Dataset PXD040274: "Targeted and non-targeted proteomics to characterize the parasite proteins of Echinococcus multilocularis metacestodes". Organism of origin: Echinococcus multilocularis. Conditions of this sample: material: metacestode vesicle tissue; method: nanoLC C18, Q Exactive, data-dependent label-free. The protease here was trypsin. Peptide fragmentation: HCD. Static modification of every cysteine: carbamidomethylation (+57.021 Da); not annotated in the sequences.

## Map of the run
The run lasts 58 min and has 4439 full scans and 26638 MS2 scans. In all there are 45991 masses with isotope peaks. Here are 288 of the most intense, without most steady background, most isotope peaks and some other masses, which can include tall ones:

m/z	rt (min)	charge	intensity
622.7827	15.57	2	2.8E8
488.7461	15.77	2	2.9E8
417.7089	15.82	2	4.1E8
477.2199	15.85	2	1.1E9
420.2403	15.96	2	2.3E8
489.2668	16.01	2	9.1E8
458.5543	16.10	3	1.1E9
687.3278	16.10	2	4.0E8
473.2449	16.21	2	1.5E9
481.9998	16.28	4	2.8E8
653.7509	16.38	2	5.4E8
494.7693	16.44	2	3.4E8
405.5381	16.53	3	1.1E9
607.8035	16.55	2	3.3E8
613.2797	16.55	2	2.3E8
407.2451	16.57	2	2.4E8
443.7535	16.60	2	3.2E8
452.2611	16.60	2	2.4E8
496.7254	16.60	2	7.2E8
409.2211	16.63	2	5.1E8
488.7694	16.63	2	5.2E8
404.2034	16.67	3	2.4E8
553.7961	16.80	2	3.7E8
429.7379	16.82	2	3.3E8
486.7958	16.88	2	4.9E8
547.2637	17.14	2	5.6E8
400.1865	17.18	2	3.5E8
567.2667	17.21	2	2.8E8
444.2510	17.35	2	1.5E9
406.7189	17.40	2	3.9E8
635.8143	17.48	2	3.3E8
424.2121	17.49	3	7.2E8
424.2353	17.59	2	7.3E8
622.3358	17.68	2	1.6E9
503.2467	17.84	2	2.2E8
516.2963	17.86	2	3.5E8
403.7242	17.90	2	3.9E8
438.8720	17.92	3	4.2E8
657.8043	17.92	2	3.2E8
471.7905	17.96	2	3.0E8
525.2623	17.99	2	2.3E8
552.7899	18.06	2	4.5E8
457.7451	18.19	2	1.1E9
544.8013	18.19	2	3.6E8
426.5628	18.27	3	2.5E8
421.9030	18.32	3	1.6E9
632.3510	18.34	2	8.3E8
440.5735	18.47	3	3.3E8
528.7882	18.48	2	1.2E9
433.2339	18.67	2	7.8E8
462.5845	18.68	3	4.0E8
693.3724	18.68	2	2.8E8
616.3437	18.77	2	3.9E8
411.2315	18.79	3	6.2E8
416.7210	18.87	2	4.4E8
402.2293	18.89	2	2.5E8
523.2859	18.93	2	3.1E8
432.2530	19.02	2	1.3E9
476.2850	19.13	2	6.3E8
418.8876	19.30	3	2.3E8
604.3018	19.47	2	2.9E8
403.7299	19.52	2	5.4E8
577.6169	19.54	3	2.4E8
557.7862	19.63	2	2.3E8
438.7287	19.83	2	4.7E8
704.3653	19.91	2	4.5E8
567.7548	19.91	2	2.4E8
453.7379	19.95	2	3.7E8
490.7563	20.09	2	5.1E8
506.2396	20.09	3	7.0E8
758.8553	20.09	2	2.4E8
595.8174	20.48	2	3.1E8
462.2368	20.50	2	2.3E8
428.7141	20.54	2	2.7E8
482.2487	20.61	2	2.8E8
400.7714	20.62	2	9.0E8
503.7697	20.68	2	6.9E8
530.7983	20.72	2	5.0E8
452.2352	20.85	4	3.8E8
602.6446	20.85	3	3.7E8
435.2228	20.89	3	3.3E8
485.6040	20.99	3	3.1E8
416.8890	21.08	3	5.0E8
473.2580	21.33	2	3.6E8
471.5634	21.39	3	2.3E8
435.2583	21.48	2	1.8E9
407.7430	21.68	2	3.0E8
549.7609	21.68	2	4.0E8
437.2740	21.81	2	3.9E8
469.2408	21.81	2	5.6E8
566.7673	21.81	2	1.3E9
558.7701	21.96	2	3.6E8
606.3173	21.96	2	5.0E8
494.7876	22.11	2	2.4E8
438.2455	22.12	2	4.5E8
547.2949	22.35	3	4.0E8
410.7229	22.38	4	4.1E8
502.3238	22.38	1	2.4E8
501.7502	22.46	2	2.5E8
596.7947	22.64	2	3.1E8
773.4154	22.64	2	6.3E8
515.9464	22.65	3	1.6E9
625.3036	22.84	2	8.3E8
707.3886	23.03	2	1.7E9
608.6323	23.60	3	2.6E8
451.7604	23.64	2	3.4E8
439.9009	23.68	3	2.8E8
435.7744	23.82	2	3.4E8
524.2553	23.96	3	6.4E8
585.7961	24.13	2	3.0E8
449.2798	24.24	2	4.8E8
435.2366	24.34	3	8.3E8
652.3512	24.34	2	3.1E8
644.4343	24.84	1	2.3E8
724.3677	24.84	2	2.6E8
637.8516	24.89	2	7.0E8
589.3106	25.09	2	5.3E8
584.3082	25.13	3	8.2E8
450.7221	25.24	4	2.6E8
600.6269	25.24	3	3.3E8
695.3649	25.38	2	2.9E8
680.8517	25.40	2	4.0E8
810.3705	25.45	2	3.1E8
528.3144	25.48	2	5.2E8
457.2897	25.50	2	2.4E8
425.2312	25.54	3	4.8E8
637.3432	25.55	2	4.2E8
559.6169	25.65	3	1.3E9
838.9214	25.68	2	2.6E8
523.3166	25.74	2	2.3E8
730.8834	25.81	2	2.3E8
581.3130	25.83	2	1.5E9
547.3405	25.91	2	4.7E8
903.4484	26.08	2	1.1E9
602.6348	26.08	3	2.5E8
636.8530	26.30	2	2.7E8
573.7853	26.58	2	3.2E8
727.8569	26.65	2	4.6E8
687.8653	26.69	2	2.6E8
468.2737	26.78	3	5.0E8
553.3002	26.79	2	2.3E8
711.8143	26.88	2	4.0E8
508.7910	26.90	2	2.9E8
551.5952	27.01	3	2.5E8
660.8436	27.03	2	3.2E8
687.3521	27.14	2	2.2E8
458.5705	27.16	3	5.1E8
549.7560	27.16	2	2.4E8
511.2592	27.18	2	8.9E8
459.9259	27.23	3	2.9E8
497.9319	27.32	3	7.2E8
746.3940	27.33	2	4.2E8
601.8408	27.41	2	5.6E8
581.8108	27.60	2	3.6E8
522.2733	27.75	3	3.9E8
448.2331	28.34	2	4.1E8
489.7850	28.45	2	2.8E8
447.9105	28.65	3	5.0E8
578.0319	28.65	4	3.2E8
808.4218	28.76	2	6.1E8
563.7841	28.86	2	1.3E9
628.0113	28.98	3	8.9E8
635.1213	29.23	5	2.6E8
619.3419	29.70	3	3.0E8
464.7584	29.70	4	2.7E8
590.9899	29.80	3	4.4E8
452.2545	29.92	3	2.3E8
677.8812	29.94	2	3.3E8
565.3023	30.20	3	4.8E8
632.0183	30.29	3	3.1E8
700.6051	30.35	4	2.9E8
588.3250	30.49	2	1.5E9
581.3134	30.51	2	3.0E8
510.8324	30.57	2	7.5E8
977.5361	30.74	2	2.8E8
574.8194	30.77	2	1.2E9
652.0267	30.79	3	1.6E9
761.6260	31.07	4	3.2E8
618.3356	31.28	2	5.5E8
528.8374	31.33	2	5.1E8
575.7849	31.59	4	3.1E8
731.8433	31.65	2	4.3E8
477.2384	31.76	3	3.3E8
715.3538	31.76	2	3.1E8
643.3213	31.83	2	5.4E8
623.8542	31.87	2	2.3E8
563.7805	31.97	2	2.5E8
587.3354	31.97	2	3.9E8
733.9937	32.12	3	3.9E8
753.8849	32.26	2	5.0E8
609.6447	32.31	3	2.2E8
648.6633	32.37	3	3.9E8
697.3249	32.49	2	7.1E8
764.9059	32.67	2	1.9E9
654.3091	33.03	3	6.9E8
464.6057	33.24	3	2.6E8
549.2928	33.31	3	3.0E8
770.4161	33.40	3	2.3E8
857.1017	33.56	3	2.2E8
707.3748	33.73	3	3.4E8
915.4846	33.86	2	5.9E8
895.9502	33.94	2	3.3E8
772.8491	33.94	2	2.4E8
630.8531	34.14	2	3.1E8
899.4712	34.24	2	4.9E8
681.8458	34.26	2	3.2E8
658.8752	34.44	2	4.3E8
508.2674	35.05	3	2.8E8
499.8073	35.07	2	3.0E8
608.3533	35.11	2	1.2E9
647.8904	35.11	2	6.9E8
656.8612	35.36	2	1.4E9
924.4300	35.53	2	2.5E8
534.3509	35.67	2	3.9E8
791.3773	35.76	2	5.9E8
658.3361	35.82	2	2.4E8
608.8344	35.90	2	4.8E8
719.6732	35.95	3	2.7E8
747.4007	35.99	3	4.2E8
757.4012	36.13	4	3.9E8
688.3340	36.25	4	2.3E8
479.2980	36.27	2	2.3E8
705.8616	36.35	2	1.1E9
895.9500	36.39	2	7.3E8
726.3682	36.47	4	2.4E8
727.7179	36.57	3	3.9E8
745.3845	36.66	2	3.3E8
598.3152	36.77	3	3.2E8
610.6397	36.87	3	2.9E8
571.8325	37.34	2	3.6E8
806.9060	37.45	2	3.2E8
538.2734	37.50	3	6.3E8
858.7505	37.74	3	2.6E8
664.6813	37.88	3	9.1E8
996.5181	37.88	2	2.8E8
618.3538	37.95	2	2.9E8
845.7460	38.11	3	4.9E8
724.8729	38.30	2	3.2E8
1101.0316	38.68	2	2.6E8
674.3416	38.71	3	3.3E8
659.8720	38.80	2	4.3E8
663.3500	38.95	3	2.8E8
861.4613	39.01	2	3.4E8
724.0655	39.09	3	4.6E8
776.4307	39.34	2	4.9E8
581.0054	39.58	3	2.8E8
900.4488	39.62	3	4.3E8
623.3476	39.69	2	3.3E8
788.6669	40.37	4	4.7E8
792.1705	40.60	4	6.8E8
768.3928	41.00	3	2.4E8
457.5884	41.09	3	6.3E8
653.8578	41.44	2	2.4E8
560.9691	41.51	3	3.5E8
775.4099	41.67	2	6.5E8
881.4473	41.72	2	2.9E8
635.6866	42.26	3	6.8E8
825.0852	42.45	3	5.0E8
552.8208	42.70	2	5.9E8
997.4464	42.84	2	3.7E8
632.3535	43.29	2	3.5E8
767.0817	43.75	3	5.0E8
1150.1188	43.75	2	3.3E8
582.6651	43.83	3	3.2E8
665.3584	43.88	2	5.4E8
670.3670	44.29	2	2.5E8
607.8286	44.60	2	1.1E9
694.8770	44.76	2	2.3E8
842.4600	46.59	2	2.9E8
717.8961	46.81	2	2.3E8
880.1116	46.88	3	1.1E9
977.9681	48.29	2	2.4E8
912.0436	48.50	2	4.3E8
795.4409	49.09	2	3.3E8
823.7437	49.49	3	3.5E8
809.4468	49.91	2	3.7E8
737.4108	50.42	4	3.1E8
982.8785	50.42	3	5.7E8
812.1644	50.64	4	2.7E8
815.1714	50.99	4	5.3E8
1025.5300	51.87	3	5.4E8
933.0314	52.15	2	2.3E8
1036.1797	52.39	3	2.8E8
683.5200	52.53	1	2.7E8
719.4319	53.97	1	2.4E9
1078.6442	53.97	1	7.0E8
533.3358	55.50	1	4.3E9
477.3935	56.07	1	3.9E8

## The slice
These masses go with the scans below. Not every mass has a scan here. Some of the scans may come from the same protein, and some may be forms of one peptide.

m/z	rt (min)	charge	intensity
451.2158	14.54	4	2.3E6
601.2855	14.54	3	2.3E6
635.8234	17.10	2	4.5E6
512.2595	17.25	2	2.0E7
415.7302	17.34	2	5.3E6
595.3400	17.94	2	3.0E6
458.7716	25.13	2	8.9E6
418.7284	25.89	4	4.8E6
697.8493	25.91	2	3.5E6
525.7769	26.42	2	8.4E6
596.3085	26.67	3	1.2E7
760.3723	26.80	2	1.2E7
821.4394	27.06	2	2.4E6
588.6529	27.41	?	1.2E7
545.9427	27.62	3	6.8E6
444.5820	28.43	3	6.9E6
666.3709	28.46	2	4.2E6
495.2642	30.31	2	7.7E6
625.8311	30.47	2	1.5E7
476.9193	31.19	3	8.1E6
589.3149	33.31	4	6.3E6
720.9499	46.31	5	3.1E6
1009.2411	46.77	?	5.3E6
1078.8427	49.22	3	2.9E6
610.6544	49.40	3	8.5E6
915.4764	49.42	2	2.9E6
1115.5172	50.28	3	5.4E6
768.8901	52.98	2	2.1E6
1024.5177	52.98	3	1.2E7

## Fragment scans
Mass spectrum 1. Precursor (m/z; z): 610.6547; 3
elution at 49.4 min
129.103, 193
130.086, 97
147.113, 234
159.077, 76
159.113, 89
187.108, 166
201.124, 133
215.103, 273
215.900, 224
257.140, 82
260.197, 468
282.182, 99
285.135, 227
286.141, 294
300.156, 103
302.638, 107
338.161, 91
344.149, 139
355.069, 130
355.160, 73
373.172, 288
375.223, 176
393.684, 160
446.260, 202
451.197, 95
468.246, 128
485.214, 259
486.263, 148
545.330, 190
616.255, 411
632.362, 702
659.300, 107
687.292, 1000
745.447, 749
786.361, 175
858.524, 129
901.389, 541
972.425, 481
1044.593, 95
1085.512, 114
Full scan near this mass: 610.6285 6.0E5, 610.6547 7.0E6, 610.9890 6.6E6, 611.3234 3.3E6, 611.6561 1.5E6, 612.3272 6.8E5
Fragment ions:
| m/z | ion |
|---|---|
| 147.113 | y1 +K |
| 260.197 | y2 +I |
| 375.223 | y3 +D |
| 446.260 | y4 +A |
| 545.330 | y5 +V |
| 632.362 | y6 +S |
| 745.447 | y7 +L |
| 858.524 | y8 +I |
| 1044.593 | y10 +DA |
| 285.135 | b2 +HF |
| 485.214 | b4 +AE |
| 616.255 | b5 +M |
| 687.292 | b6 +A |
| 344.149 | b6 2+ |
| 786.361 | b7 +V |
| 393.684 | b7 2+ |
| 901.389 | b8 +D |
| 451.197 | b8 2+ |
| 972.425 | b9 +A |
| 1085.512 | b10 +I |
| 129.103 | y1-H2O |
| 130.086 | y1-NH3 |
| 338.161 | b3-H2O |
| 257.140 | a2 |
| 659.300 | a6 |
| 159.113 | internal SV-CO |
| 187.108 | internal SV |
| 201.124 | internal LS |
| 215.103 | internal VD |
| 286.141 | internal AVD |
| 300.156 | internal DAI |
| 373.172 | internal SVAD |
Call: HFAEMAVDAILSVADIK
Conf.: 0.99
Close rivals: none close
Source protein: T-complex protein 1 subunit epsilon (EmuJ_000717700, A0A068Y534)

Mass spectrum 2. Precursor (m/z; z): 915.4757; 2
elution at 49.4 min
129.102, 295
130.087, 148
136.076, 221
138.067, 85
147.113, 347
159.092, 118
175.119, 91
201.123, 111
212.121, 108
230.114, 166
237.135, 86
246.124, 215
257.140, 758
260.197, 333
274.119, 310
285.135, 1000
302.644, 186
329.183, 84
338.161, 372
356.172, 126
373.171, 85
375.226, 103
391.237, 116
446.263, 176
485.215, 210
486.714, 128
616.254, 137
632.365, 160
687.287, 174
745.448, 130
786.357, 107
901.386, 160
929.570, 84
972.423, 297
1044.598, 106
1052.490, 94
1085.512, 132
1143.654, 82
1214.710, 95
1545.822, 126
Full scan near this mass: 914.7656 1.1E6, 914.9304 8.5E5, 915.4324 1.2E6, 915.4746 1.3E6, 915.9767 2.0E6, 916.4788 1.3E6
Same neutral mass as scan 1, in a different charge state and at about the same time. Recurring here: scan 1's b10, y1, y2, y3, y4, y6, y7 and y10.
Fragment ions:
| m/z | ion |
|---|---|
| 147.113 | y1 +K |
| 260.197 | y2 +I |
| 375.226 | y3 +D |
| 446.263 | y4 +A |
| 632.365 | y6 +SV |
| 745.448 | y7 +L |
| 929.570 | y9 +AI |
| 1044.598 | y10 +D |
| 1143.654 | y11 +V |
| 1214.710 | y12 +A |
| 1545.822 | y15 +AEM |
| 285.135 | b2 +HF |
| 356.172 | b3 +A |
| 485.215 | b4 +E |
| 616.254 | b5 +M |
| 687.287 | b6 +A |
| 786.357 | b7 +V |
| 901.386 | b8 +D |
| 972.423 | b9 +A |
| 486.714 | b9 2+ |
| 1085.512 | b10 +I |
| 129.102 | y1-H2O |
| 130.087 | y1-NH3 |
| 338.161 | b3-H2O |
| 257.140 | a2 |
| 201.123 | internal LS |
| 373.171 | internal SVAD |
Call: HFAEMAVDAILSVADIK
Conf.: 0.99
Close rivals: none close
Source protein: T-complex protein 1 subunit epsilon (EmuJ_000717700, A0A068Y534)

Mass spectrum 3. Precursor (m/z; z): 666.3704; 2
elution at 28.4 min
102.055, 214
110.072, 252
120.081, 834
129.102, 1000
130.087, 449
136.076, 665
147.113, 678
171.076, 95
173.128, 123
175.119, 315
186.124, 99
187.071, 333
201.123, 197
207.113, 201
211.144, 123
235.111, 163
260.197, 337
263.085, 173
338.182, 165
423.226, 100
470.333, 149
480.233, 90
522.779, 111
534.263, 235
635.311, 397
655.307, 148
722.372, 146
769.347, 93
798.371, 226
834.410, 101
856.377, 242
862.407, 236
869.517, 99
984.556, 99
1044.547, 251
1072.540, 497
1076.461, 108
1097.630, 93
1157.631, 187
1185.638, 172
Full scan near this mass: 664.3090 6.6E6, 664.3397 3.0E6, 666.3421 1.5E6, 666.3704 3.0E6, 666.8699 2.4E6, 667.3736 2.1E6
Fragment ions:
| m/z | ion |
|---|---|
| 147.113 | y1 +K |
| 260.197 | y2 +I |
| 470.333 | y4 +PL |
| 869.517 | y7 +NRE |
| 984.556 | y8 +D |
| 1097.630 | y9 +L |
| 235.111 | b2 +FS |
| 862.407 | b7 |
| 480.233 | b8 2+ +P |
| 1072.540 | b9 +L |
| 1185.638 | b10 +I |
| 129.102 | y1-H2O |
| 130.087 | y1-NH3 |
| 207.113 | a2 |
| 834.410 | a7 |
| 1044.547 | a9 |
| 1157.631 | a10 |
| 173.128 | internal SL-CO |
| 201.123 | internal SL |
| 211.144 | internal PL |
| 102.055 | imm(E) |
| 120.081 | imm(F) |
Call: FSLDNREPLIK
Conf.: 0.99
Close rivals: none close
Source protein: T-complex protein 1 subunit epsilon (EmuJ_000717700, A0A068Y534)

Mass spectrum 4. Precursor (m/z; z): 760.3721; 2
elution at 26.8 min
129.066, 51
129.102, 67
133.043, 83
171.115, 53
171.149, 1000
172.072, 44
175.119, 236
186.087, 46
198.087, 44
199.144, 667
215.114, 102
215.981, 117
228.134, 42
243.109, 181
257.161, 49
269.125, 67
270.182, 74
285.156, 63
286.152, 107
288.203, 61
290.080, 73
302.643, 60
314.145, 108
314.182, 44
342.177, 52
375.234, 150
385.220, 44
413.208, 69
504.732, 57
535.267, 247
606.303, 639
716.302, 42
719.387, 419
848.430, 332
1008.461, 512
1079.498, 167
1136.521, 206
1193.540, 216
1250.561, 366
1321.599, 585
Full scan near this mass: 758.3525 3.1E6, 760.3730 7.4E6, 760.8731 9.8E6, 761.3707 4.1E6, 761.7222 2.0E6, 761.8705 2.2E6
Fragment ions:
| m/z | ion |
|---|---|
| 175.119 | y1 +R |
| 288.203 | y2 +I |
| 375.234 | y3 +S |
| 535.267 | y4 +C |
| 606.303 | y5 +A |
| 719.387 | y6 +I |
| 848.430 | y7 +E |
| 1008.461 | y8 +C |
| 504.732 | y8 2+ |
| 1079.498 | y9 +A |
| 1136.521 | y10 +G |
| 1193.540 | y11 +G |
| 1250.561 | y12 +G |
| 1321.599 | y13 +A |
| 199.144 | b2 +VV |
| 270.182 | b3 +A |
| 171.149 | a2 |
| 129.066 | internal AG |
| 171.115 | internal VA |
| 172.072 | internal GGG |
| 186.087 | internal AGG |
| 228.134 | internal VAG |
| 243.109 | internal AGGG |
| 285.156 | internal VAGG |
| 290.080 | internal CE |
| 133.043 | imm(C(cam)) |
Call: VVAGGGACEIACSIR
Conf.: 0.99
Close rivals: none close
Source protein: T-complex protein 1 subunit epsilon (EmuJ_000717700, A0A068Y534)

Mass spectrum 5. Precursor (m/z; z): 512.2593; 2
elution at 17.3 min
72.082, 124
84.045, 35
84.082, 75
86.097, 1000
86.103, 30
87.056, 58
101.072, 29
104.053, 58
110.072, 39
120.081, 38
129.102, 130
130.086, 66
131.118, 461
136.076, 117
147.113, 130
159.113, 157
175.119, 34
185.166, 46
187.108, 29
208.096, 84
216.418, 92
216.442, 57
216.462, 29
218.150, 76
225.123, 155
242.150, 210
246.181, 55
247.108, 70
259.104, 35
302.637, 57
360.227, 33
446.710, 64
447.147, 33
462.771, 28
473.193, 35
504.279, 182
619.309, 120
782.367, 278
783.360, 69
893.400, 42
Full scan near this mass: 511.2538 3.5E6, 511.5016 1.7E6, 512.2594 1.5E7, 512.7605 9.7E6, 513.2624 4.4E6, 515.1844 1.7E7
Fragment ions:
| m/z | ion |
|---|---|
| 147.113 | y1 +K |
| 246.181 | y2 +V |
| 360.227 | y3 +N |
| 504.279 | y5 +GS |
| 619.309 | y6 +D |
| 782.367 | y7 +Y |
| 242.150 | b2 +LQ |
| 129.102 | y1-H2O |
| 130.086 | y1-NH3 |
| 893.400 | y8-NH3 |
| 446.710 | y8-H2O 2+ |
| 225.123 | b2-NH3 |
| 259.104 | internal GSN |
| 72.082 | imm(V) |
| 84.045 | imm(Q-NH3) |
| 84.082 | imm(K-NH3) |
| 86.097 | imm(L/I) |
| 87.056 | imm(N) |
| 101.072 | imm(Q) |
| 136.076 | imm(Y) |
Call: LQYDGSNVK
Conf.: 0.99
Close rivals: none close
Source protein: 60S ribosomal protein L10 (EmuJ_000094300, A0A087VYA4)

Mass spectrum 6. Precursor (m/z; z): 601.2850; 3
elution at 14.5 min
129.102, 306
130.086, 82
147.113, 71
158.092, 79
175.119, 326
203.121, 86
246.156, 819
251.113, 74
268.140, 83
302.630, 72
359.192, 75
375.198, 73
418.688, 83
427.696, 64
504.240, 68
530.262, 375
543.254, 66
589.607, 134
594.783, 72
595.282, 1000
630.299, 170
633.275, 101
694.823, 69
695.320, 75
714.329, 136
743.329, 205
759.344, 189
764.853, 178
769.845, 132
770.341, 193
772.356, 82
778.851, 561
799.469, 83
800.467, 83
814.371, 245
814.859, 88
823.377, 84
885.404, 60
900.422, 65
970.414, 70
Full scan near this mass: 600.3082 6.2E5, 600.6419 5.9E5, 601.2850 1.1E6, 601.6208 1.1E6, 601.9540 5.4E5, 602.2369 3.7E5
Fragment ions:
| m/z | ion |
|---|---|
| 175.119 | y1 +R |
| 246.156 | y2 +A |
| 375.198 | y3 +E |
| 504.240 | y4 +E |
| 530.262 | y9 2+ |
| 594.783 | y10 2+ +E |
| 630.299 | y11 2+ +A |
| 694.823 | y12 2+ +E |
| 759.344 | y13 2+ +E |
| 543.254 | b4 |
| 743.329 | b6 +AE |
| 814.371 | b7 +A |
| 885.404 | b8 +A |
| 714.329 | b12 2+ |
| 778.851 | b13 2+ +E |
| 158.092 | y1-NH3 |
| 772.356 | y6-NH3 |
| 900.422 | y7-NH3 |
| 268.140 | b2-NH3 |
| 769.845 | b13-H2O 2+ |
| 770.341 | b13-NH3 2+ |
| 595.282 | parent-H2O 3+ |
| 695.320 | y12 2+ isotope |
Call: QREEAEAAQREEEAR
Conf.: 0.99
Close rivals: none close
Source protein: FAS associated factor 1 (EmuJ_000173800, A0A087W0D8)

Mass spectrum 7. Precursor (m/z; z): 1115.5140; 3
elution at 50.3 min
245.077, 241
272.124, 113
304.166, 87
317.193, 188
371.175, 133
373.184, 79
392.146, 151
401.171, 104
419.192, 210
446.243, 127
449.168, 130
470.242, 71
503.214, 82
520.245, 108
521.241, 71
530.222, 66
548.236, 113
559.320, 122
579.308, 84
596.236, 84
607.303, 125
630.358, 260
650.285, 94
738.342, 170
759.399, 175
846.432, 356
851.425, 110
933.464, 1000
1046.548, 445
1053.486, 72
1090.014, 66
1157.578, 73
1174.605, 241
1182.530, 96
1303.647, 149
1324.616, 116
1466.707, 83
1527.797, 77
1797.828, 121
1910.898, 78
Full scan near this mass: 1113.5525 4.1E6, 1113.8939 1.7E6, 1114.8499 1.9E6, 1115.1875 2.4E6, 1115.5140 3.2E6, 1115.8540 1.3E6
Fragment ions:
| m/z | ion |
|---|---|
| 317.193 | y3 +AAR |
| 559.320 | y5 +LE |
| 630.358 | y6 +A |
| 759.399 | y7 +E |
| 846.432 | y8 +S |
| 933.464 | y9 +S |
| 1046.548 | y10 +L |
| 1174.605 | y11 +Q |
| 1303.647 | y12 +E |
| 1466.707 | y13 +Y |
| 1797.828 | y16 +SDE |
| 1910.898 | y17 +L |
| 1090.014 | y19 2+ +HM |
| 1324.616 | y23 2+ |
| 304.166 | b3 +FGV |
| 419.192 | b4 +D |
| 548.236 | b5 +E |
| 1157.578 | y11-NH3 |
| 530.222 | b5-H2O |
| 245.077 | internal DE |
| 272.124 | internal GVD |
| 371.175 | internal PLC |
| 392.146 | internal DEF |
| 470.242 | internal PLCV |
| 607.303 | internal PLCVH |
| 738.342 | internal PLCVHM |
Call: FGVDEFPLCVHMLSDEYEQLSSEALEAAR selected as M+2
Conf.: 0.99
Close rivals: none close
Source protein: 60S ribosomal protein L10 (EmuJ_000094300, A0A087VYA4)

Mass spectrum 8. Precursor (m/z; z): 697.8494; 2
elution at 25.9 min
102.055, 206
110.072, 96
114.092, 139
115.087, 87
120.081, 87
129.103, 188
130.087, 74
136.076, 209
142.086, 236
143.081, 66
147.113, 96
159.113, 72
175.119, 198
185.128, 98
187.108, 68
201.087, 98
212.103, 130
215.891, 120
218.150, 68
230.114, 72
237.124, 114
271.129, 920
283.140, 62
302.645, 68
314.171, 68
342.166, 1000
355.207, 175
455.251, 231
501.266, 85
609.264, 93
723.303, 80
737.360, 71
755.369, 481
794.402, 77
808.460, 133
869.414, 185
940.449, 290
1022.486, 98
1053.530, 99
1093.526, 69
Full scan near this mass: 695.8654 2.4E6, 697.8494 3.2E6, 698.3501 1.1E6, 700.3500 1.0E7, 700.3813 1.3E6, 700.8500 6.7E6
Fragment ions:
| m/z | ion |
|---|---|
| 147.113 | y1 +K |
| 218.150 | y2 +A |
| 355.207 | y3 +H |
| 755.369 | y7 |
| 869.414 | y8 +N |
| 940.449 | y9 +A |
| 1053.530 | y10 +L |
| 142.086 | b1 +[+42.0106]-V |
| 271.129 | b2 +E |
| 342.166 | b3 +A |
| 455.251 | b4 +L |
| 129.103 | y1-H2O |
| 130.087 | y1-NH3 |
| 737.360 | y7-H2O |
| 1022.486 | b10-H2O |
| 114.092 | a1 |
| 314.171 | a3 |
| 185.128 | internal AL |
| 201.087 | internal EA |
| 212.103 | internal NP |
| 283.140 | internal ANP |
| 609.264 | internal PSTDHA |
| 102.055 | imm(E) |
| 110.072 | imm(H) |
Call: [+42.0106]-VEALANPSTDHAK
Conf.: 0.99
Close rivals: none close
Source protein: Tubulin-specific chaperone D (A0A068Y941)

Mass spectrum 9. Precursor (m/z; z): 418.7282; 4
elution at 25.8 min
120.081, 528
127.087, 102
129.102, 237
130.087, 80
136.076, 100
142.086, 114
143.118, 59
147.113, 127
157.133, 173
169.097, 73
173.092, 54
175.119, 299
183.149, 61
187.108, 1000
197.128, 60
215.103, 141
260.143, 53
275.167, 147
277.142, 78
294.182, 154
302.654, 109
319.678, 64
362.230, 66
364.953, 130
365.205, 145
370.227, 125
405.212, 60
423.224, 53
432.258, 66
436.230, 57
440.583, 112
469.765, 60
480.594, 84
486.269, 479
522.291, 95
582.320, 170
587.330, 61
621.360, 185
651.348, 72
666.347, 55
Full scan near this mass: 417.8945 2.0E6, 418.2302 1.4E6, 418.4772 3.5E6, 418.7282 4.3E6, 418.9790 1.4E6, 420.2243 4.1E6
Fragment ions:
| m/z | ion |
|---|---|
| 175.119 | y1 +R |
| 275.167 | y4 2+ +AFR |
| 469.765 | y7 2+ +FIE |
| 582.320 | y9 2+ +PQ |
| 440.583 | y10 3+ +R |
| 486.269 | y11 3+ +H |
| 364.953 | y11 4+ |
| 215.103 | b2 +DV |
| 187.108 | a2 |
| 120.081 | imm(F) |
| 365.205 | y11 4+ isotope |
Call: DVHRPQFIEAFRR selected as M+1
Conf.: 0.99
Close rivals: none close
Source protein: 60S ribosomal protein L10 (EmuJ_000094300, A0A087VYA4)

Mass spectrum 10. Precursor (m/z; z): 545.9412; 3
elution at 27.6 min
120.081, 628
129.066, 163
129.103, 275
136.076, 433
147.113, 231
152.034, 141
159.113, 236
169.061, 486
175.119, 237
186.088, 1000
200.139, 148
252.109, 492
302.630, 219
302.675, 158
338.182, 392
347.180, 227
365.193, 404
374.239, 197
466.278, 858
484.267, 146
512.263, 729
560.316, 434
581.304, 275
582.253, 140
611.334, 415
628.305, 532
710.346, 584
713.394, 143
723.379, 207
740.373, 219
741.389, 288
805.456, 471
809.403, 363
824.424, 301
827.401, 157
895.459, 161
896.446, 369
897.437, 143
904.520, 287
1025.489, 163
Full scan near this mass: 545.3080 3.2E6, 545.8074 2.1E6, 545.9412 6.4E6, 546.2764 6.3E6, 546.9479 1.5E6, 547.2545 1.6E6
Fragment ions:
| m/z | ion |
|---|---|
| 147.113 | y1 +K |
| 466.278 | y3 +YR |
| 581.304 | y4 +D |
| 710.346 | y5 +E |
| 896.446 | y7 +SV |
| 1025.489 | y8 +E |
| 252.109 | b2 +HN |
| 365.193 | b3 +L |
| 512.263 | b4 +F |
| 611.334 | b5 +V |
| 740.373 | b6 +E |
| 827.401 | b7 +S |
| 129.103 | y1-H2O |
| 347.180 | b3-H2O |
| 484.267 | a4 |
| 120.081 | imm(F) |
| 136.076 | imm(Y) |
Call: HNLFVESVEDYRK
Conf.: 0.99
Close rivals: none close
Source protein: T-complex protein 1 subunit epsilon (EmuJ_000717700, A0A068Y534)

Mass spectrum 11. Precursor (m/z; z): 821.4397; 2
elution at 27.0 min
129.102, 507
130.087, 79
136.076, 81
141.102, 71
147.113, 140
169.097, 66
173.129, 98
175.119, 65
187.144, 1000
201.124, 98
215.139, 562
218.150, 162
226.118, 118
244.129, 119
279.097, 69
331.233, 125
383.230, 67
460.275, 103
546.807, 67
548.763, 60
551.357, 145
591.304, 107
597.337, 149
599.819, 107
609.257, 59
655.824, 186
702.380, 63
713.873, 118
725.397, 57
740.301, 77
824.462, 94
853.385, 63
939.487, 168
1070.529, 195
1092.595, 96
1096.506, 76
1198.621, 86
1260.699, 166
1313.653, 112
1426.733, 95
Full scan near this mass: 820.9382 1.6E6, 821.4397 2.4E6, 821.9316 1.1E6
Fragment ions:
| m/z | ion |
|---|---|
| 147.113 | y1 +K |
| 218.150 | y2 +A |
| 331.233 | y3 +I |
| 460.275 | y4 +E |
| 597.337 | y5 +H |
| 725.397 | y6 +Q |
| 824.462 | y7 +V |
| 939.487 | y8 +D |
| 1070.529 | y9 +M |
| 1198.621 | y10 +K |
| 599.819 | y10 2+ |
| 1313.653 | y11 +D |
| 1426.733 | y12 +L |
| 713.873 | y12 2+ |
| 215.139 | b2 +TI |
| 702.380 | b6 |
| 591.304 | b10 2+ |
| 655.824 | b11 2+ +E |
| 129.102 | y1-H2O |
| 130.087 | y1-NH3 |
| 201.124 | y2-NH3 |
| 187.144 | a2 |
| 244.129 | internal DK |
Call: TILDKMDVQHEIAK selected as M+1
Conf.: 0.99
Close rivals: none close
Source protein: T-complex protein 1 subunit epsilon (EmuJ_000717700, A0A068Y534)

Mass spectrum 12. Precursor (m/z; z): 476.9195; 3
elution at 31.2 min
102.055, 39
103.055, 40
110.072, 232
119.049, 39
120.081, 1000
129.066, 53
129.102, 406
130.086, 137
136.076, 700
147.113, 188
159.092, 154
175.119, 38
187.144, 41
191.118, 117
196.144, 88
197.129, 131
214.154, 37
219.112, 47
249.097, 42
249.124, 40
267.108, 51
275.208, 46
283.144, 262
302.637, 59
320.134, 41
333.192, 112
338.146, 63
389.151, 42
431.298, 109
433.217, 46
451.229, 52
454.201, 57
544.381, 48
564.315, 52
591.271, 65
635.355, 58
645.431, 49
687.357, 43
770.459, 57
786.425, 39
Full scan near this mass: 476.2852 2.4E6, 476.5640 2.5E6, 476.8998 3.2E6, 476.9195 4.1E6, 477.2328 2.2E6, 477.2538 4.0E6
Fragment ions:
| m/z | ion |
|---|---|
| 147.113 | y1 +K |
| 333.192 | y2 +W |
| 770.459 | y7 |
| 129.102 | y1-H2O |
| 130.086 | y1-NH3 |
| 283.144 | a2 |
| 110.072 | imm(H) |
| 120.081 | imm(F) |
| 136.076 | imm(Y) |
| 159.092 | imm(W) |
Call: YFPNHGPLAVWK
Conf.: 0.90
Close rivals: none close
Source protein: 60S ribosomal protein L10 (EmuJ_000094300, A0A087VYA4)
Further peaks fit a co-eluting peptide: EHALLAFTLGVKK (3+, m/z 476.29): b2 267.108, y2 275.208, b3 338.146, y4 431.298, b4 451.229, y5 544.381, b5 564.315, b6 635.355, y6 645.431

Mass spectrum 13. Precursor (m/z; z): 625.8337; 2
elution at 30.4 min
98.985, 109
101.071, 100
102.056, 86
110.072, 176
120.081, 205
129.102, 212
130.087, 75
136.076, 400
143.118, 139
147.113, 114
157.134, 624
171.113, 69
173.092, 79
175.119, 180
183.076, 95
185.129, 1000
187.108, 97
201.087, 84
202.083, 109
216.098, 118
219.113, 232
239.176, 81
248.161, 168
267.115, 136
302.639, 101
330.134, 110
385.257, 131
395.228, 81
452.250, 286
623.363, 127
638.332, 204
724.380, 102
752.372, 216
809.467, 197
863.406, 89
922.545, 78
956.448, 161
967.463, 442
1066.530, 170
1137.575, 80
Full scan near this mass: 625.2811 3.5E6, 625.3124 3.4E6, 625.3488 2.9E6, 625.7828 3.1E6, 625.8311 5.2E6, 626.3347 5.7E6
Fragment ions:
| m/z | ion |
|---|---|
| 147.113 | y1 +K |
| 248.161 | y2 +T |
| 395.228 | y3 +F |
| 452.250 | y4 +G |
| 638.332 | y5 +W |
| 752.372 | y6 +N |
| 967.463 | y8 +SQ |
| 1066.530 | y9 +V |
| 1137.575 | y10 +A |
| 185.129 | b2 +IA |
| 129.102 | y1-H2O |
| 130.087 | y1-NH3 |
| 863.406 | y7-NH3 |
| 157.134 | a2 |
| 143.118 | internal AV-CO |
| 171.113 | internal AV |
| 187.108 | internal VS |
| 216.098 | internal SQ |
| 101.071 | imm(Q) |
| 120.081 | imm(F) |
Call: IAVSQNWGFTK
Conf.: 0.99
Close rivals: none close
Source protein: 60S ribosomal protein L10 (EmuJ_000094300, A0A087VYA4)

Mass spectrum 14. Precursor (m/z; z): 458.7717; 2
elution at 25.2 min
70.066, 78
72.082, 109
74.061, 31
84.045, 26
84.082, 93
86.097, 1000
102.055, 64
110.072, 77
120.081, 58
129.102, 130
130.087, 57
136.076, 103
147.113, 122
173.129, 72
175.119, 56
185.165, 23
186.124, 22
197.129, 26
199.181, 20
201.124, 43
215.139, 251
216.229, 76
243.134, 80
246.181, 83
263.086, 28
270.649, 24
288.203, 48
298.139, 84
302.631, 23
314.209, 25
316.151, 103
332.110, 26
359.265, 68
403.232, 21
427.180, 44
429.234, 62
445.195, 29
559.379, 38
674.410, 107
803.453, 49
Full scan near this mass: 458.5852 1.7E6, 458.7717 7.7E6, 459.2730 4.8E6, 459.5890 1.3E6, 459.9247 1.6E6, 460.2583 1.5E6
Fragment ions:
| m/z | ion |
|---|---|
| 147.113 | y1 +K |
| 246.181 | y2 +V |
| 359.265 | y3 +L |
| 559.379 | y5 +SI |
| 674.410 | y6 +D |
| 803.453 | y7 +E |
| 243.134 | b2 +LE |
| 445.195 | b4 +DS |
| 129.102 | y1-H2O |
| 130.087 | y1-NH3 |
| 427.180 | b4-H2O |
| 215.139 | a2 |
| 173.129 | internal SI-CO |
| 201.124 | internal SI |
| 298.139 | internal DSI-H2O |
| 314.209 | internal SIL |
| 316.151 | internal DSI |
| 332.110 | internal EDS |
| 429.234 | internal DSIL |
| 72.082 | imm(V) |
| 84.045 | imm(E-H2O) |
| 84.082 | imm(K-NH3) |
| 86.097 | imm(L/I) |
| 102.055 | imm(E) |
Call: LEDSILVK
Conf.: 0.99
Close rivals: none close
Source protein: T-complex protein 1 subunit epsilon (EmuJ_000717700, A0A068Y534)

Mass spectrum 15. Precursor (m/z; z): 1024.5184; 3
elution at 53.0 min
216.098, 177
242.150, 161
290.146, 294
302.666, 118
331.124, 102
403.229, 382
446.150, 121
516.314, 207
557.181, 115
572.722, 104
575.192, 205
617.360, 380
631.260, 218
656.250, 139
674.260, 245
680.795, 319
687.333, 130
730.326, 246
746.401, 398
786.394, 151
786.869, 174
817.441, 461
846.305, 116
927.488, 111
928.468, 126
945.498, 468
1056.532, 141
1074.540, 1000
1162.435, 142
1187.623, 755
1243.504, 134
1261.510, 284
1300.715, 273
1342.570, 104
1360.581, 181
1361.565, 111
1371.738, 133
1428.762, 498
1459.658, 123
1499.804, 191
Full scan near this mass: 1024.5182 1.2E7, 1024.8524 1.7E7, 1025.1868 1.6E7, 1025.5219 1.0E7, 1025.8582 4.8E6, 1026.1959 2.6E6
Fragment ions:
| m/z | ion |
|---|---|
| 290.146 | y2 +DR |
| 403.229 | y3 +L |
| 516.314 | y4 +L |
| 617.360 | y5 +T |
| 746.401 | y6 +E |
| 817.441 | y7 +A |
| 945.498 | y8 +Q |
| 1074.540 | y9 +E |
| 1187.623 | y10 +L |
| 1300.715 | y11 +L |
| 1371.738 | y12 +A |
| 1428.762 | y13 +G |
| 1499.804 | y14 +A |
| 216.098 | b2 +SQ |
| 331.124 | b3 +D |
| 446.150 | b4 +D |
| 575.192 | b5 +E |
| 674.260 | b6 +V |
| 846.305 | b8 +GD |
| 1162.435 | b12 |
| 1261.510 | b13 +V |
| 1360.581 | b14 +V |
| 1459.658 | b15 +V |
| 927.488 | y8-H2O |
| 928.468 | y8-NH3 |
| 1056.532 | y9-H2O |
| 557.181 | b5-H2O |
| 656.250 | b6-H2O |
| 1243.504 | b13-H2O |
| 1342.570 | b14-H2O |
| 242.150 | internal LAG |
Call: SQDDEVGDGTTGVVVLAGALLEQAETLLDR
Conf.: 0.99
Close rivals: none close
Source protein: T-complex protein 1 subunit epsilon (EmuJ_000717700, A0A068Y534)

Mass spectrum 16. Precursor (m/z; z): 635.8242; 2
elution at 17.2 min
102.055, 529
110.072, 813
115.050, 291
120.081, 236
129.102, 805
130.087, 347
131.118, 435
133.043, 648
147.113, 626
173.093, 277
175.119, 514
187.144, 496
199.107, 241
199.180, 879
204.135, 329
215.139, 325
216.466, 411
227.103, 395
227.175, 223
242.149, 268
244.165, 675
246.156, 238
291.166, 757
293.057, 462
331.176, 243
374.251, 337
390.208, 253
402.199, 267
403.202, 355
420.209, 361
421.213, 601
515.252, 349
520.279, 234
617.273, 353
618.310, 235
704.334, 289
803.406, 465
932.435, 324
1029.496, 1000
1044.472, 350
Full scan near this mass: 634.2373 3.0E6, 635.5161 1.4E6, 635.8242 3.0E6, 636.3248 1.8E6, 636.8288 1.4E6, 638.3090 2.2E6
Fragment ions:
| m/z | ion |
|---|---|
| 175.119 | y1 +R |
| 390.208 | y3 +SQ |
| 704.334 | y6 +QAD |
| 803.406 | y7 +V |
| 402.199 | y7 2+ |
| 932.435 | y8 +E |
| 1029.496 | y9 +P |
| 515.252 | y9 2+ |
| 242.149 | b2 +LQ |
| 102.055 | imm(E) |
Call: LQPEVQADSQR
Conf.: 0.99
Close rivals: none close
Source protein: FAS associated factor 1 (EmuJ_000173800, A0A087W0D8)

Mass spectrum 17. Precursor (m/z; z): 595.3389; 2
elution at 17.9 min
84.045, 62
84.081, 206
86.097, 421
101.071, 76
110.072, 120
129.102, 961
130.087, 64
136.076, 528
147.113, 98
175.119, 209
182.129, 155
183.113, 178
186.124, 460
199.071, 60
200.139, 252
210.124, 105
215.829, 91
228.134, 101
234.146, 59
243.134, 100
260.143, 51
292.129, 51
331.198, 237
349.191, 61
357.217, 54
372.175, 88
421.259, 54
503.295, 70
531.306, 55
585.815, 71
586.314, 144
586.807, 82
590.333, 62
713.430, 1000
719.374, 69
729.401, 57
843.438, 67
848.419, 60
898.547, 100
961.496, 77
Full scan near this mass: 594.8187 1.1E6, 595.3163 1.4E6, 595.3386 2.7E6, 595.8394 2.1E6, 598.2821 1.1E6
Fragment ions:
| m/z | ion |
|---|---|
| 175.119 | y1 +R |
| 503.295 | y5 |
| 713.430 | y7 +PL |
| 357.217 | y7 2+ |
| 898.547 | y9 +GK |
| 531.306 | y10 2+ +Y |
| 292.129 | b3 +GAY |
| 101.071 | a2 |
| 84.081 | imm(K-NH3) |
| 86.097 | imm(L/I) |
| 136.076 | imm(Y) |
Call: GAYGKPLGTVAR
Conf.: 0.99
Close rivals: none close
Source protein: 60S ribosomal protein L10 (EmuJ_000094300, A0A087VYA4)
Further peaks fit a co-eluting peptide: QVLEEMKPSK (2+, m/z 594.82): y1 147.113, b2 228.134, y2 234.146, y3 331.198, y5 590.333, y6 719.374, y7 848.419, y8 961.496

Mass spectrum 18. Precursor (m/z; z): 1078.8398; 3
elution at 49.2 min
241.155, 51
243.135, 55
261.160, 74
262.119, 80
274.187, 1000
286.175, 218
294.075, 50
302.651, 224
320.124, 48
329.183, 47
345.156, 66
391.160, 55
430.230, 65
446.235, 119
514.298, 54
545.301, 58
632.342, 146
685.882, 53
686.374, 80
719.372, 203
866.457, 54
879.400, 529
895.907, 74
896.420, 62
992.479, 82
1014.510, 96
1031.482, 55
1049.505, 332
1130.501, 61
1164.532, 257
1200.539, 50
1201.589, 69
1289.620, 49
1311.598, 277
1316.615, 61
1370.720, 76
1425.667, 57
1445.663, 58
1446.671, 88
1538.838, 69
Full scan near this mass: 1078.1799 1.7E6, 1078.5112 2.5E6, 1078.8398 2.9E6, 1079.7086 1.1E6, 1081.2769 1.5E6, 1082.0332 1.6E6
Fragment ions:
| m/z | ion |
|---|---|
| 274.187 | y2 +VR |
| 446.235 | y4 +GD |
| 545.301 | y5 +V |
| 632.342 | y6 +S |
| 719.372 | y7 +S |
| 879.400 | y8 +C |
| 992.479 | y9 +I |
| 1049.505 | y10 +G |
| 1164.532 | y11 +D |
| 1311.598 | y12 +F |
| 286.175 | b3 +SVV |
| 1201.589 | b10 |
| 1316.615 | b11 +D |
| 1445.663 | b12 +E |
| 1031.482 | y10-H2O |
| 895.907 | b15-NH3 2+ |
| 261.160 | internal LF |
| 262.119 | internal FN |
| 320.124 | internal FDG |
| 329.183 | internal NTL |
| 391.160 | internal FNE |
| 1446.671 | b12 isotope |
Call: SVVFNEFQHLDEFNTLFDGICSSVGDVR selected as M+3
Conf.: 0.50
Close rivals: SVVFNEFQHLDEFN[+0.9840]TLFDGICSSVGDVR selected as M+2 - 0.50
The 1 Da shift has two readings: isotope or deamidation.
Source protein: Tubulin-specific chaperone D (A0A068Y941)

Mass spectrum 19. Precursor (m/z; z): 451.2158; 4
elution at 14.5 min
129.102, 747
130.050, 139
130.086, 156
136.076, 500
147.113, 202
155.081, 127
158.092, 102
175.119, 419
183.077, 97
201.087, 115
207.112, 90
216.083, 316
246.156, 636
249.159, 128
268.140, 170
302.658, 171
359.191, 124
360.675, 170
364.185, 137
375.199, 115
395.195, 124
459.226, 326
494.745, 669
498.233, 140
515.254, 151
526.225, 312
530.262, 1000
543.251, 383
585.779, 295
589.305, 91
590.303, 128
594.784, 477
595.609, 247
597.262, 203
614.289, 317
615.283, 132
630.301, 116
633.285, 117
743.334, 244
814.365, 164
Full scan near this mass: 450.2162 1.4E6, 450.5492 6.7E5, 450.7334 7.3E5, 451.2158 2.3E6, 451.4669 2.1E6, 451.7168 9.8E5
The same neutral mass as scan 6, at another charge and at about the same time. The peaks in common include that scan's b6, b7, y1, y2, y3, y9 2+, y10 2+ and y11 2+.
Fragment ions:
| m/z | ion |
|---|---|
| 175.119 | y1 +R |
| 246.156 | y2 +A |
| 375.199 | y3 +E |
| 633.285 | y5 +EE |
| 395.195 | y6 2+ +R |
| 459.226 | y7 2+ +Q |
| 494.745 | y8 2+ +A |
| 530.262 | y9 2+ +A |
| 594.784 | y10 2+ +E |
| 630.301 | y11 2+ +A |
| 543.251 | b4 |
| 614.289 | b5 +A |
| 743.334 | b6 +E |
| 814.365 | b7 +A |
| 158.092 | y1-NH3 |
| 585.779 | y10-H2O 2+ |
| 268.140 | b2-NH3 |
| 526.225 | b4-NH3 |
| 597.262 | b5-NH3 |
| 498.233 | b9-H2O 2+ |
| 515.254 | a4 |
| 183.077 | internal EA-H2O |
| 201.087 | internal EA |
Call: QREEAEAAQREEEAR
Conf.: 0.99
Close rivals: none close
Source protein: FAS associated factor 1 (EmuJ_000173800, A0A087W0D8)

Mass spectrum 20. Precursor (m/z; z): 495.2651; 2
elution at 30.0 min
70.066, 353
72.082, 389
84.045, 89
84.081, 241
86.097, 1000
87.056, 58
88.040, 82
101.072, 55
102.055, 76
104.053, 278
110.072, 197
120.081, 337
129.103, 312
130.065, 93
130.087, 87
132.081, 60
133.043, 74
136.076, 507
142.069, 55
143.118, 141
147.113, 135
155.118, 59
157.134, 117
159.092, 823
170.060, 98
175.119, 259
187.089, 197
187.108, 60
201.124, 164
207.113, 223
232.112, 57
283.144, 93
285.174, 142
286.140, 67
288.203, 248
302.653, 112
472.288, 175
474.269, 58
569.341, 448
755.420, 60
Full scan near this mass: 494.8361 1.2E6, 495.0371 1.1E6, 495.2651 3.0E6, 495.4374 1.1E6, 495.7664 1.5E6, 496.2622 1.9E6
Fragment ions: no ion series assigned
Call: no peptide assigned

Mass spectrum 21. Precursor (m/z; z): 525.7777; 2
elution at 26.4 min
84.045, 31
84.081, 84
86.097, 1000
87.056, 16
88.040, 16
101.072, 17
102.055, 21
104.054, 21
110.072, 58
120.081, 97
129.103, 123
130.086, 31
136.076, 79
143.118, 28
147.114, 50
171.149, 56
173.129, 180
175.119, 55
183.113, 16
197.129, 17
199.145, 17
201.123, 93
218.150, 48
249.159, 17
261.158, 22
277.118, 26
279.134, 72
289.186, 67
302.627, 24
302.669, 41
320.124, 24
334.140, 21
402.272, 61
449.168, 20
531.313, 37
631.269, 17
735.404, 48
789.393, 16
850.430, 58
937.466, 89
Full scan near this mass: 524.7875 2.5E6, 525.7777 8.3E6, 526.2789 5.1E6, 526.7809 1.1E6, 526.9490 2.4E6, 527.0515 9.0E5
Fragment ions:
| m/z | ion |
|---|---|
| 147.114 | y1 +K |
| 218.150 | y2 +A |
| 289.186 | y3 +A |
| 402.272 | y4 +L |
| 531.313 | y5 +E |
| 735.404 | y7 +GF |
| 850.430 | y8 +D |
| 937.466 | y9 +S |
| 201.123 | b2 +IS |
| 129.103 | y1-H2O |
| 130.086 | y1-NH3 |
| 183.113 | b2-H2O |
| 631.269 | b6-H2O |
| 173.129 | a2 |
| 277.118 | internal FE |
| 320.124 | internal DGF |
| 334.140 | internal GFE |
| 449.168 | internal DGFE |
| 84.045 | imm(E-H2O) |
| 84.081 | imm(K-NH3) |
| 86.097 | imm(L/I) |
| 88.040 | imm(D) |
| 102.055 | imm(E) |
| 120.081 | imm(F) |
Call: ISDGFELAAK
Conf.: 0.99
Close rivals: none close
Source protein: T-complex protein 1 subunit epsilon (EmuJ_000717700, A0A068Y534)

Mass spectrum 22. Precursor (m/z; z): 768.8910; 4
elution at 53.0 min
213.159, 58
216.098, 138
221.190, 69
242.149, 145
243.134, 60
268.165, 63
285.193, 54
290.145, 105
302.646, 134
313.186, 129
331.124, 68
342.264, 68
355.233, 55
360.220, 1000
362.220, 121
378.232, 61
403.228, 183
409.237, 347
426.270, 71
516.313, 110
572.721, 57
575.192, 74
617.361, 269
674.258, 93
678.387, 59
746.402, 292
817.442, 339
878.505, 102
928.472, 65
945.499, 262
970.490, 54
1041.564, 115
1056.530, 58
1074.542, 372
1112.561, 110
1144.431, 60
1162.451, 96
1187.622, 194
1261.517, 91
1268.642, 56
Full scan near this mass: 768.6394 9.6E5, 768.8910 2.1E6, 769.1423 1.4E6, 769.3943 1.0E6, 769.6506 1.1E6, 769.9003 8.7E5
Fragment ions:
| m/z | ion |
|---|---|
| 290.145 | y2 +DR |
| 403.228 | y3 +L |
| 516.313 | y4 +L |
| 617.361 | y5 +T |
| 746.402 | y6 +E |
| 817.442 | y7 +A |
| 945.499 | y8 +Q |
| 1074.542 | y9 +E |
| 1187.622 | y10 +L |
| 216.098 | b2 +SQ |
| 331.124 | b3 +D |
| 575.192 | b5 +DE |
| 674.258 | b6 +V |
| 1162.451 | b12 |
| 1261.517 | b13 +V |
| 928.472 | y8-NH3 |
| 1056.530 | y9-H2O |
| 1144.431 | b12-H2O |
| 213.159 | internal VL |
| 242.149 | internal LAG |
| 243.134 | internal LE |
| 313.186 | internal LAGA |
| 355.233 | internal GVVV |
Call: SQDDEVGDGTTGVVVLAGALLEQAETLLDR selected as M+1
Conf.: 0.99
Close rivals: none close
Source protein: T-complex protein 1 subunit epsilon (EmuJ_000717700, A0A068Y534)

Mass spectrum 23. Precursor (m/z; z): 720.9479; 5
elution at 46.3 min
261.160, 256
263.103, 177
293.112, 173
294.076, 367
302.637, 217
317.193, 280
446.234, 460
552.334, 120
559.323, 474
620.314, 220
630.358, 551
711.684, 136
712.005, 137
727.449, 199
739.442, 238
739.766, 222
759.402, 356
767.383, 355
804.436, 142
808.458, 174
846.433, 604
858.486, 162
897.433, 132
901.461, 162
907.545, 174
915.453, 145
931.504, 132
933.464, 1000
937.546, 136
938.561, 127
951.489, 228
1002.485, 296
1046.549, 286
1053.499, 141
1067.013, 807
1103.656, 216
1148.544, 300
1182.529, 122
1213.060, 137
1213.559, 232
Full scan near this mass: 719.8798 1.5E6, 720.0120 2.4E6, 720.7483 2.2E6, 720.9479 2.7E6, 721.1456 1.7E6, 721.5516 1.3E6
Fragment ions:
| m/z | ion |
|---|---|
| 317.193 | y3 +AAR |
| 446.234 | y4 +E |
| 559.323 | y5 +L |
| 630.358 | y6 +A |
| 759.402 | y7 +E |
| 846.433 | y8 +S |
| 933.464 | y9 +S |
| 1046.549 | y10 +L |
| 804.436 | b7 |
| 951.489 | b8 +F |
| 901.461 | b15 2+ |
| 1002.485 | b17 2+ +SD |
| 1067.013 | b18 2+ +E |
| 711.684 | b18 3+ |
| 1148.544 | b19 2+ +Y |
| 1213.060 | b20 2+ +E |
| 915.453 | y9-H2O |
| 293.112 | internal EY |
| 1213.559 | b20 2+ isotope |
Call: KKFGVDEFPLCVHMLSDEYEQLSSEALEAAR selected as M+2
Conf.: 0.60
Close rivals: KKFGVDEFPLCVHMLSDEYEQ[+0.9840]LSSEALEAAR selected as M+1 - 0.35
The 1 Da shift has two readings: isotope or deamidation.
Source protein: 60S ribosomal protein L10 (EmuJ_000094300, A0A087VYA4)

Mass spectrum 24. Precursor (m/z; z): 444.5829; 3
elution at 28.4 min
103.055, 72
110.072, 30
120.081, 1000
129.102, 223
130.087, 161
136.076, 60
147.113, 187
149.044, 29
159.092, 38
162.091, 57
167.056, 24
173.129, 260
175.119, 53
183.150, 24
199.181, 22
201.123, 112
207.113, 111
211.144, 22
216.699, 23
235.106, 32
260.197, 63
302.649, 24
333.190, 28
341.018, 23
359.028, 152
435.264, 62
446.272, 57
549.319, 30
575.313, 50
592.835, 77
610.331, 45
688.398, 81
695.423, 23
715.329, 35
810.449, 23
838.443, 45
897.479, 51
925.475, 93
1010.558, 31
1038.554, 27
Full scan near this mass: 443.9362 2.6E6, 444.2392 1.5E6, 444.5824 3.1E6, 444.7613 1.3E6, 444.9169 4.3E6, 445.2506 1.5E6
Same neutral mass as scan 3, at another charge and at about the same time. Recurring here: that scan's b2, y1 and y2.
Fragment ions:
| m/z | ion |
|---|---|
| 147.113 | y1 +K |
| 260.197 | y2 +I |
| 435.264 | y7 2+ |
| 549.319 | y9 2+ +LD |
| 592.835 | y10 2+ +S |
| 235.106 | b2 +FS |
| 129.102 | y1-H2O |
| 130.087 | y1-NH3 |
| 207.113 | a2 |
| 183.150 | internal PL-CO |
| 211.144 | internal PL |
| 120.081 | imm(F) |
Call: FSLDNREPLIK
Conf.: 0.99
Close rivals: none close
Source protein: T-complex protein 1 subunit epsilon (EmuJ_000717700, A0A068Y534)
Further peaks fit a co-eluting peptide: SLLELGTR (2+, m/z 444.76): y1 175.119, b2 201.123, y3 333.190, y4 446.272, y5 575.313, y6 688.398

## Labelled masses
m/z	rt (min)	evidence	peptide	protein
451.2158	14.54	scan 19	QREEAEAAQREEEAR	FAS associated factor 1 (A0A087W0D8)
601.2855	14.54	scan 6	QREEAEAAQREEEAR	FAS associated factor 1 (A0A087W0D8)
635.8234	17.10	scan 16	LQPEVQADSQR	FAS associated factor 1 (A0A087W0D8)
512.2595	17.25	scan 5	LQYDGSNVK	60S ribosomal protein L10 (A0A087VYA4)
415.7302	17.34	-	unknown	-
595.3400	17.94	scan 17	GAYGKPLGTVAR	60S ribosomal protein L10 (A0A087VYA4)
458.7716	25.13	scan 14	LEDSILVK	T-complex protein 1 subunit epsilon (A0A068Y534)
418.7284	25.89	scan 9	DVHRPQFIEAFRR selected as M+1	60S ribosomal protein L10 (A0A087VYA4)
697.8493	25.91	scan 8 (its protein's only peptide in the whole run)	[+42.0106]-VEALANPSTDHAK	Tubulin-specific chaperone D (A0A068Y941) (rests on one peptide)
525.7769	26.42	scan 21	ISDGFELAAK	T-complex protein 1 subunit epsilon (A0A068Y534)
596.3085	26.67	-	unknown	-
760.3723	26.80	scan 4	VVAGGGACEIACSIR	T-complex protein 1 subunit epsilon (A0A068Y534)
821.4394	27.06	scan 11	TILDKMDVQHEIAK selected as M+1	T-complex protein 1 subunit epsilon (A0A068Y534)
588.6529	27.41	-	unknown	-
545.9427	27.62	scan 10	HNLFVESVEDYRK	T-complex protein 1 subunit epsilon (A0A068Y534)
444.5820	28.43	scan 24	FSLDNREPLIK	T-complex protein 1 subunit epsilon (A0A068Y534)
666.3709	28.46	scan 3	FSLDNREPLIK	T-complex protein 1 subunit epsilon (A0A068Y534)
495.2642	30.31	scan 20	unknown	-
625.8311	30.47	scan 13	IAVSQNWGFTK	60S ribosomal protein L10 (A0A087VYA4)
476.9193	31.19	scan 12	YFPNHGPLAVWK	60S ribosomal protein L10 (A0A087VYA4)
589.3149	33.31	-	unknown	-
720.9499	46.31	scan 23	KKFGVDEFPLCVHMLSDEYEQLSSEALEAAR selected as M+2 (uncertain)	60S ribosomal protein L10 (A0A087VYA4)
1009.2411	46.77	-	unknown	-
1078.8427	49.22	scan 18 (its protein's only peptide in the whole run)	SVVFNEFQHLDEFNTLFDGICSSVGDVR selected as M+3 (uncertain)	Tubulin-specific chaperone D (A0A068Y941) (rests on one peptide)
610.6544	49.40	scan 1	HFAEMAVDAILSVADIK	T-complex protein 1 subunit epsilon (A0A068Y534)
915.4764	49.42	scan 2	HFAEMAVDAILSVADIK	T-complex protein 1 subunit epsilon (A0A068Y534)
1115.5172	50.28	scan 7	FGVDEFPLCVHMLSDEYEQLSSEALEAAR selected as M+2	60S ribosomal protein L10 (A0A087VYA4)
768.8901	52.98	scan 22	SQDDEVGDGTTGVVVLAGALLEQAETLLDR selected as M+1	T-complex protein 1 subunit epsilon (A0A068Y534)
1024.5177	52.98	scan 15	SQDDEVGDGTTGVVVLAGALLEQAETLLDR	T-complex protein 1 subunit epsilon (A0A068Y534)

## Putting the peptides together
- Scans 1, 2, 3, 4, 10, 11, 14, 15, 21, 22 and 24: 8 peptides of T-complex protein 1 subunit epsilon (EmuJ_000717700, A0A068Y534). These scans cover residues 79-92, 100-129, 136-145, 160-170, 187-203, 222-229, 267-279 and 421-435 of its 543 residues.
- Scans 5, 7, 9, 12, 13, 17 and 23: 7 peptides of 60S ribosomal protein L10 (EmuJ_000094300, A0A087VYA4). These scans cover residues 39-69, 117-128, 142-154, 165-175 and 190-210 of its 220 residues.
- Scans 6, 16 and 19: 2 peptides of FAS associated factor 1 (EmuJ_000173800, A0A087W0D8). These scans cover residues 591-601 and 630-644 of its 773 residues.
- Scans 8 and 18: 2 peptides of Tubulin-specific chaperone D (A0A068Y941). These scans cover residues 2-42 of its 1177 residues.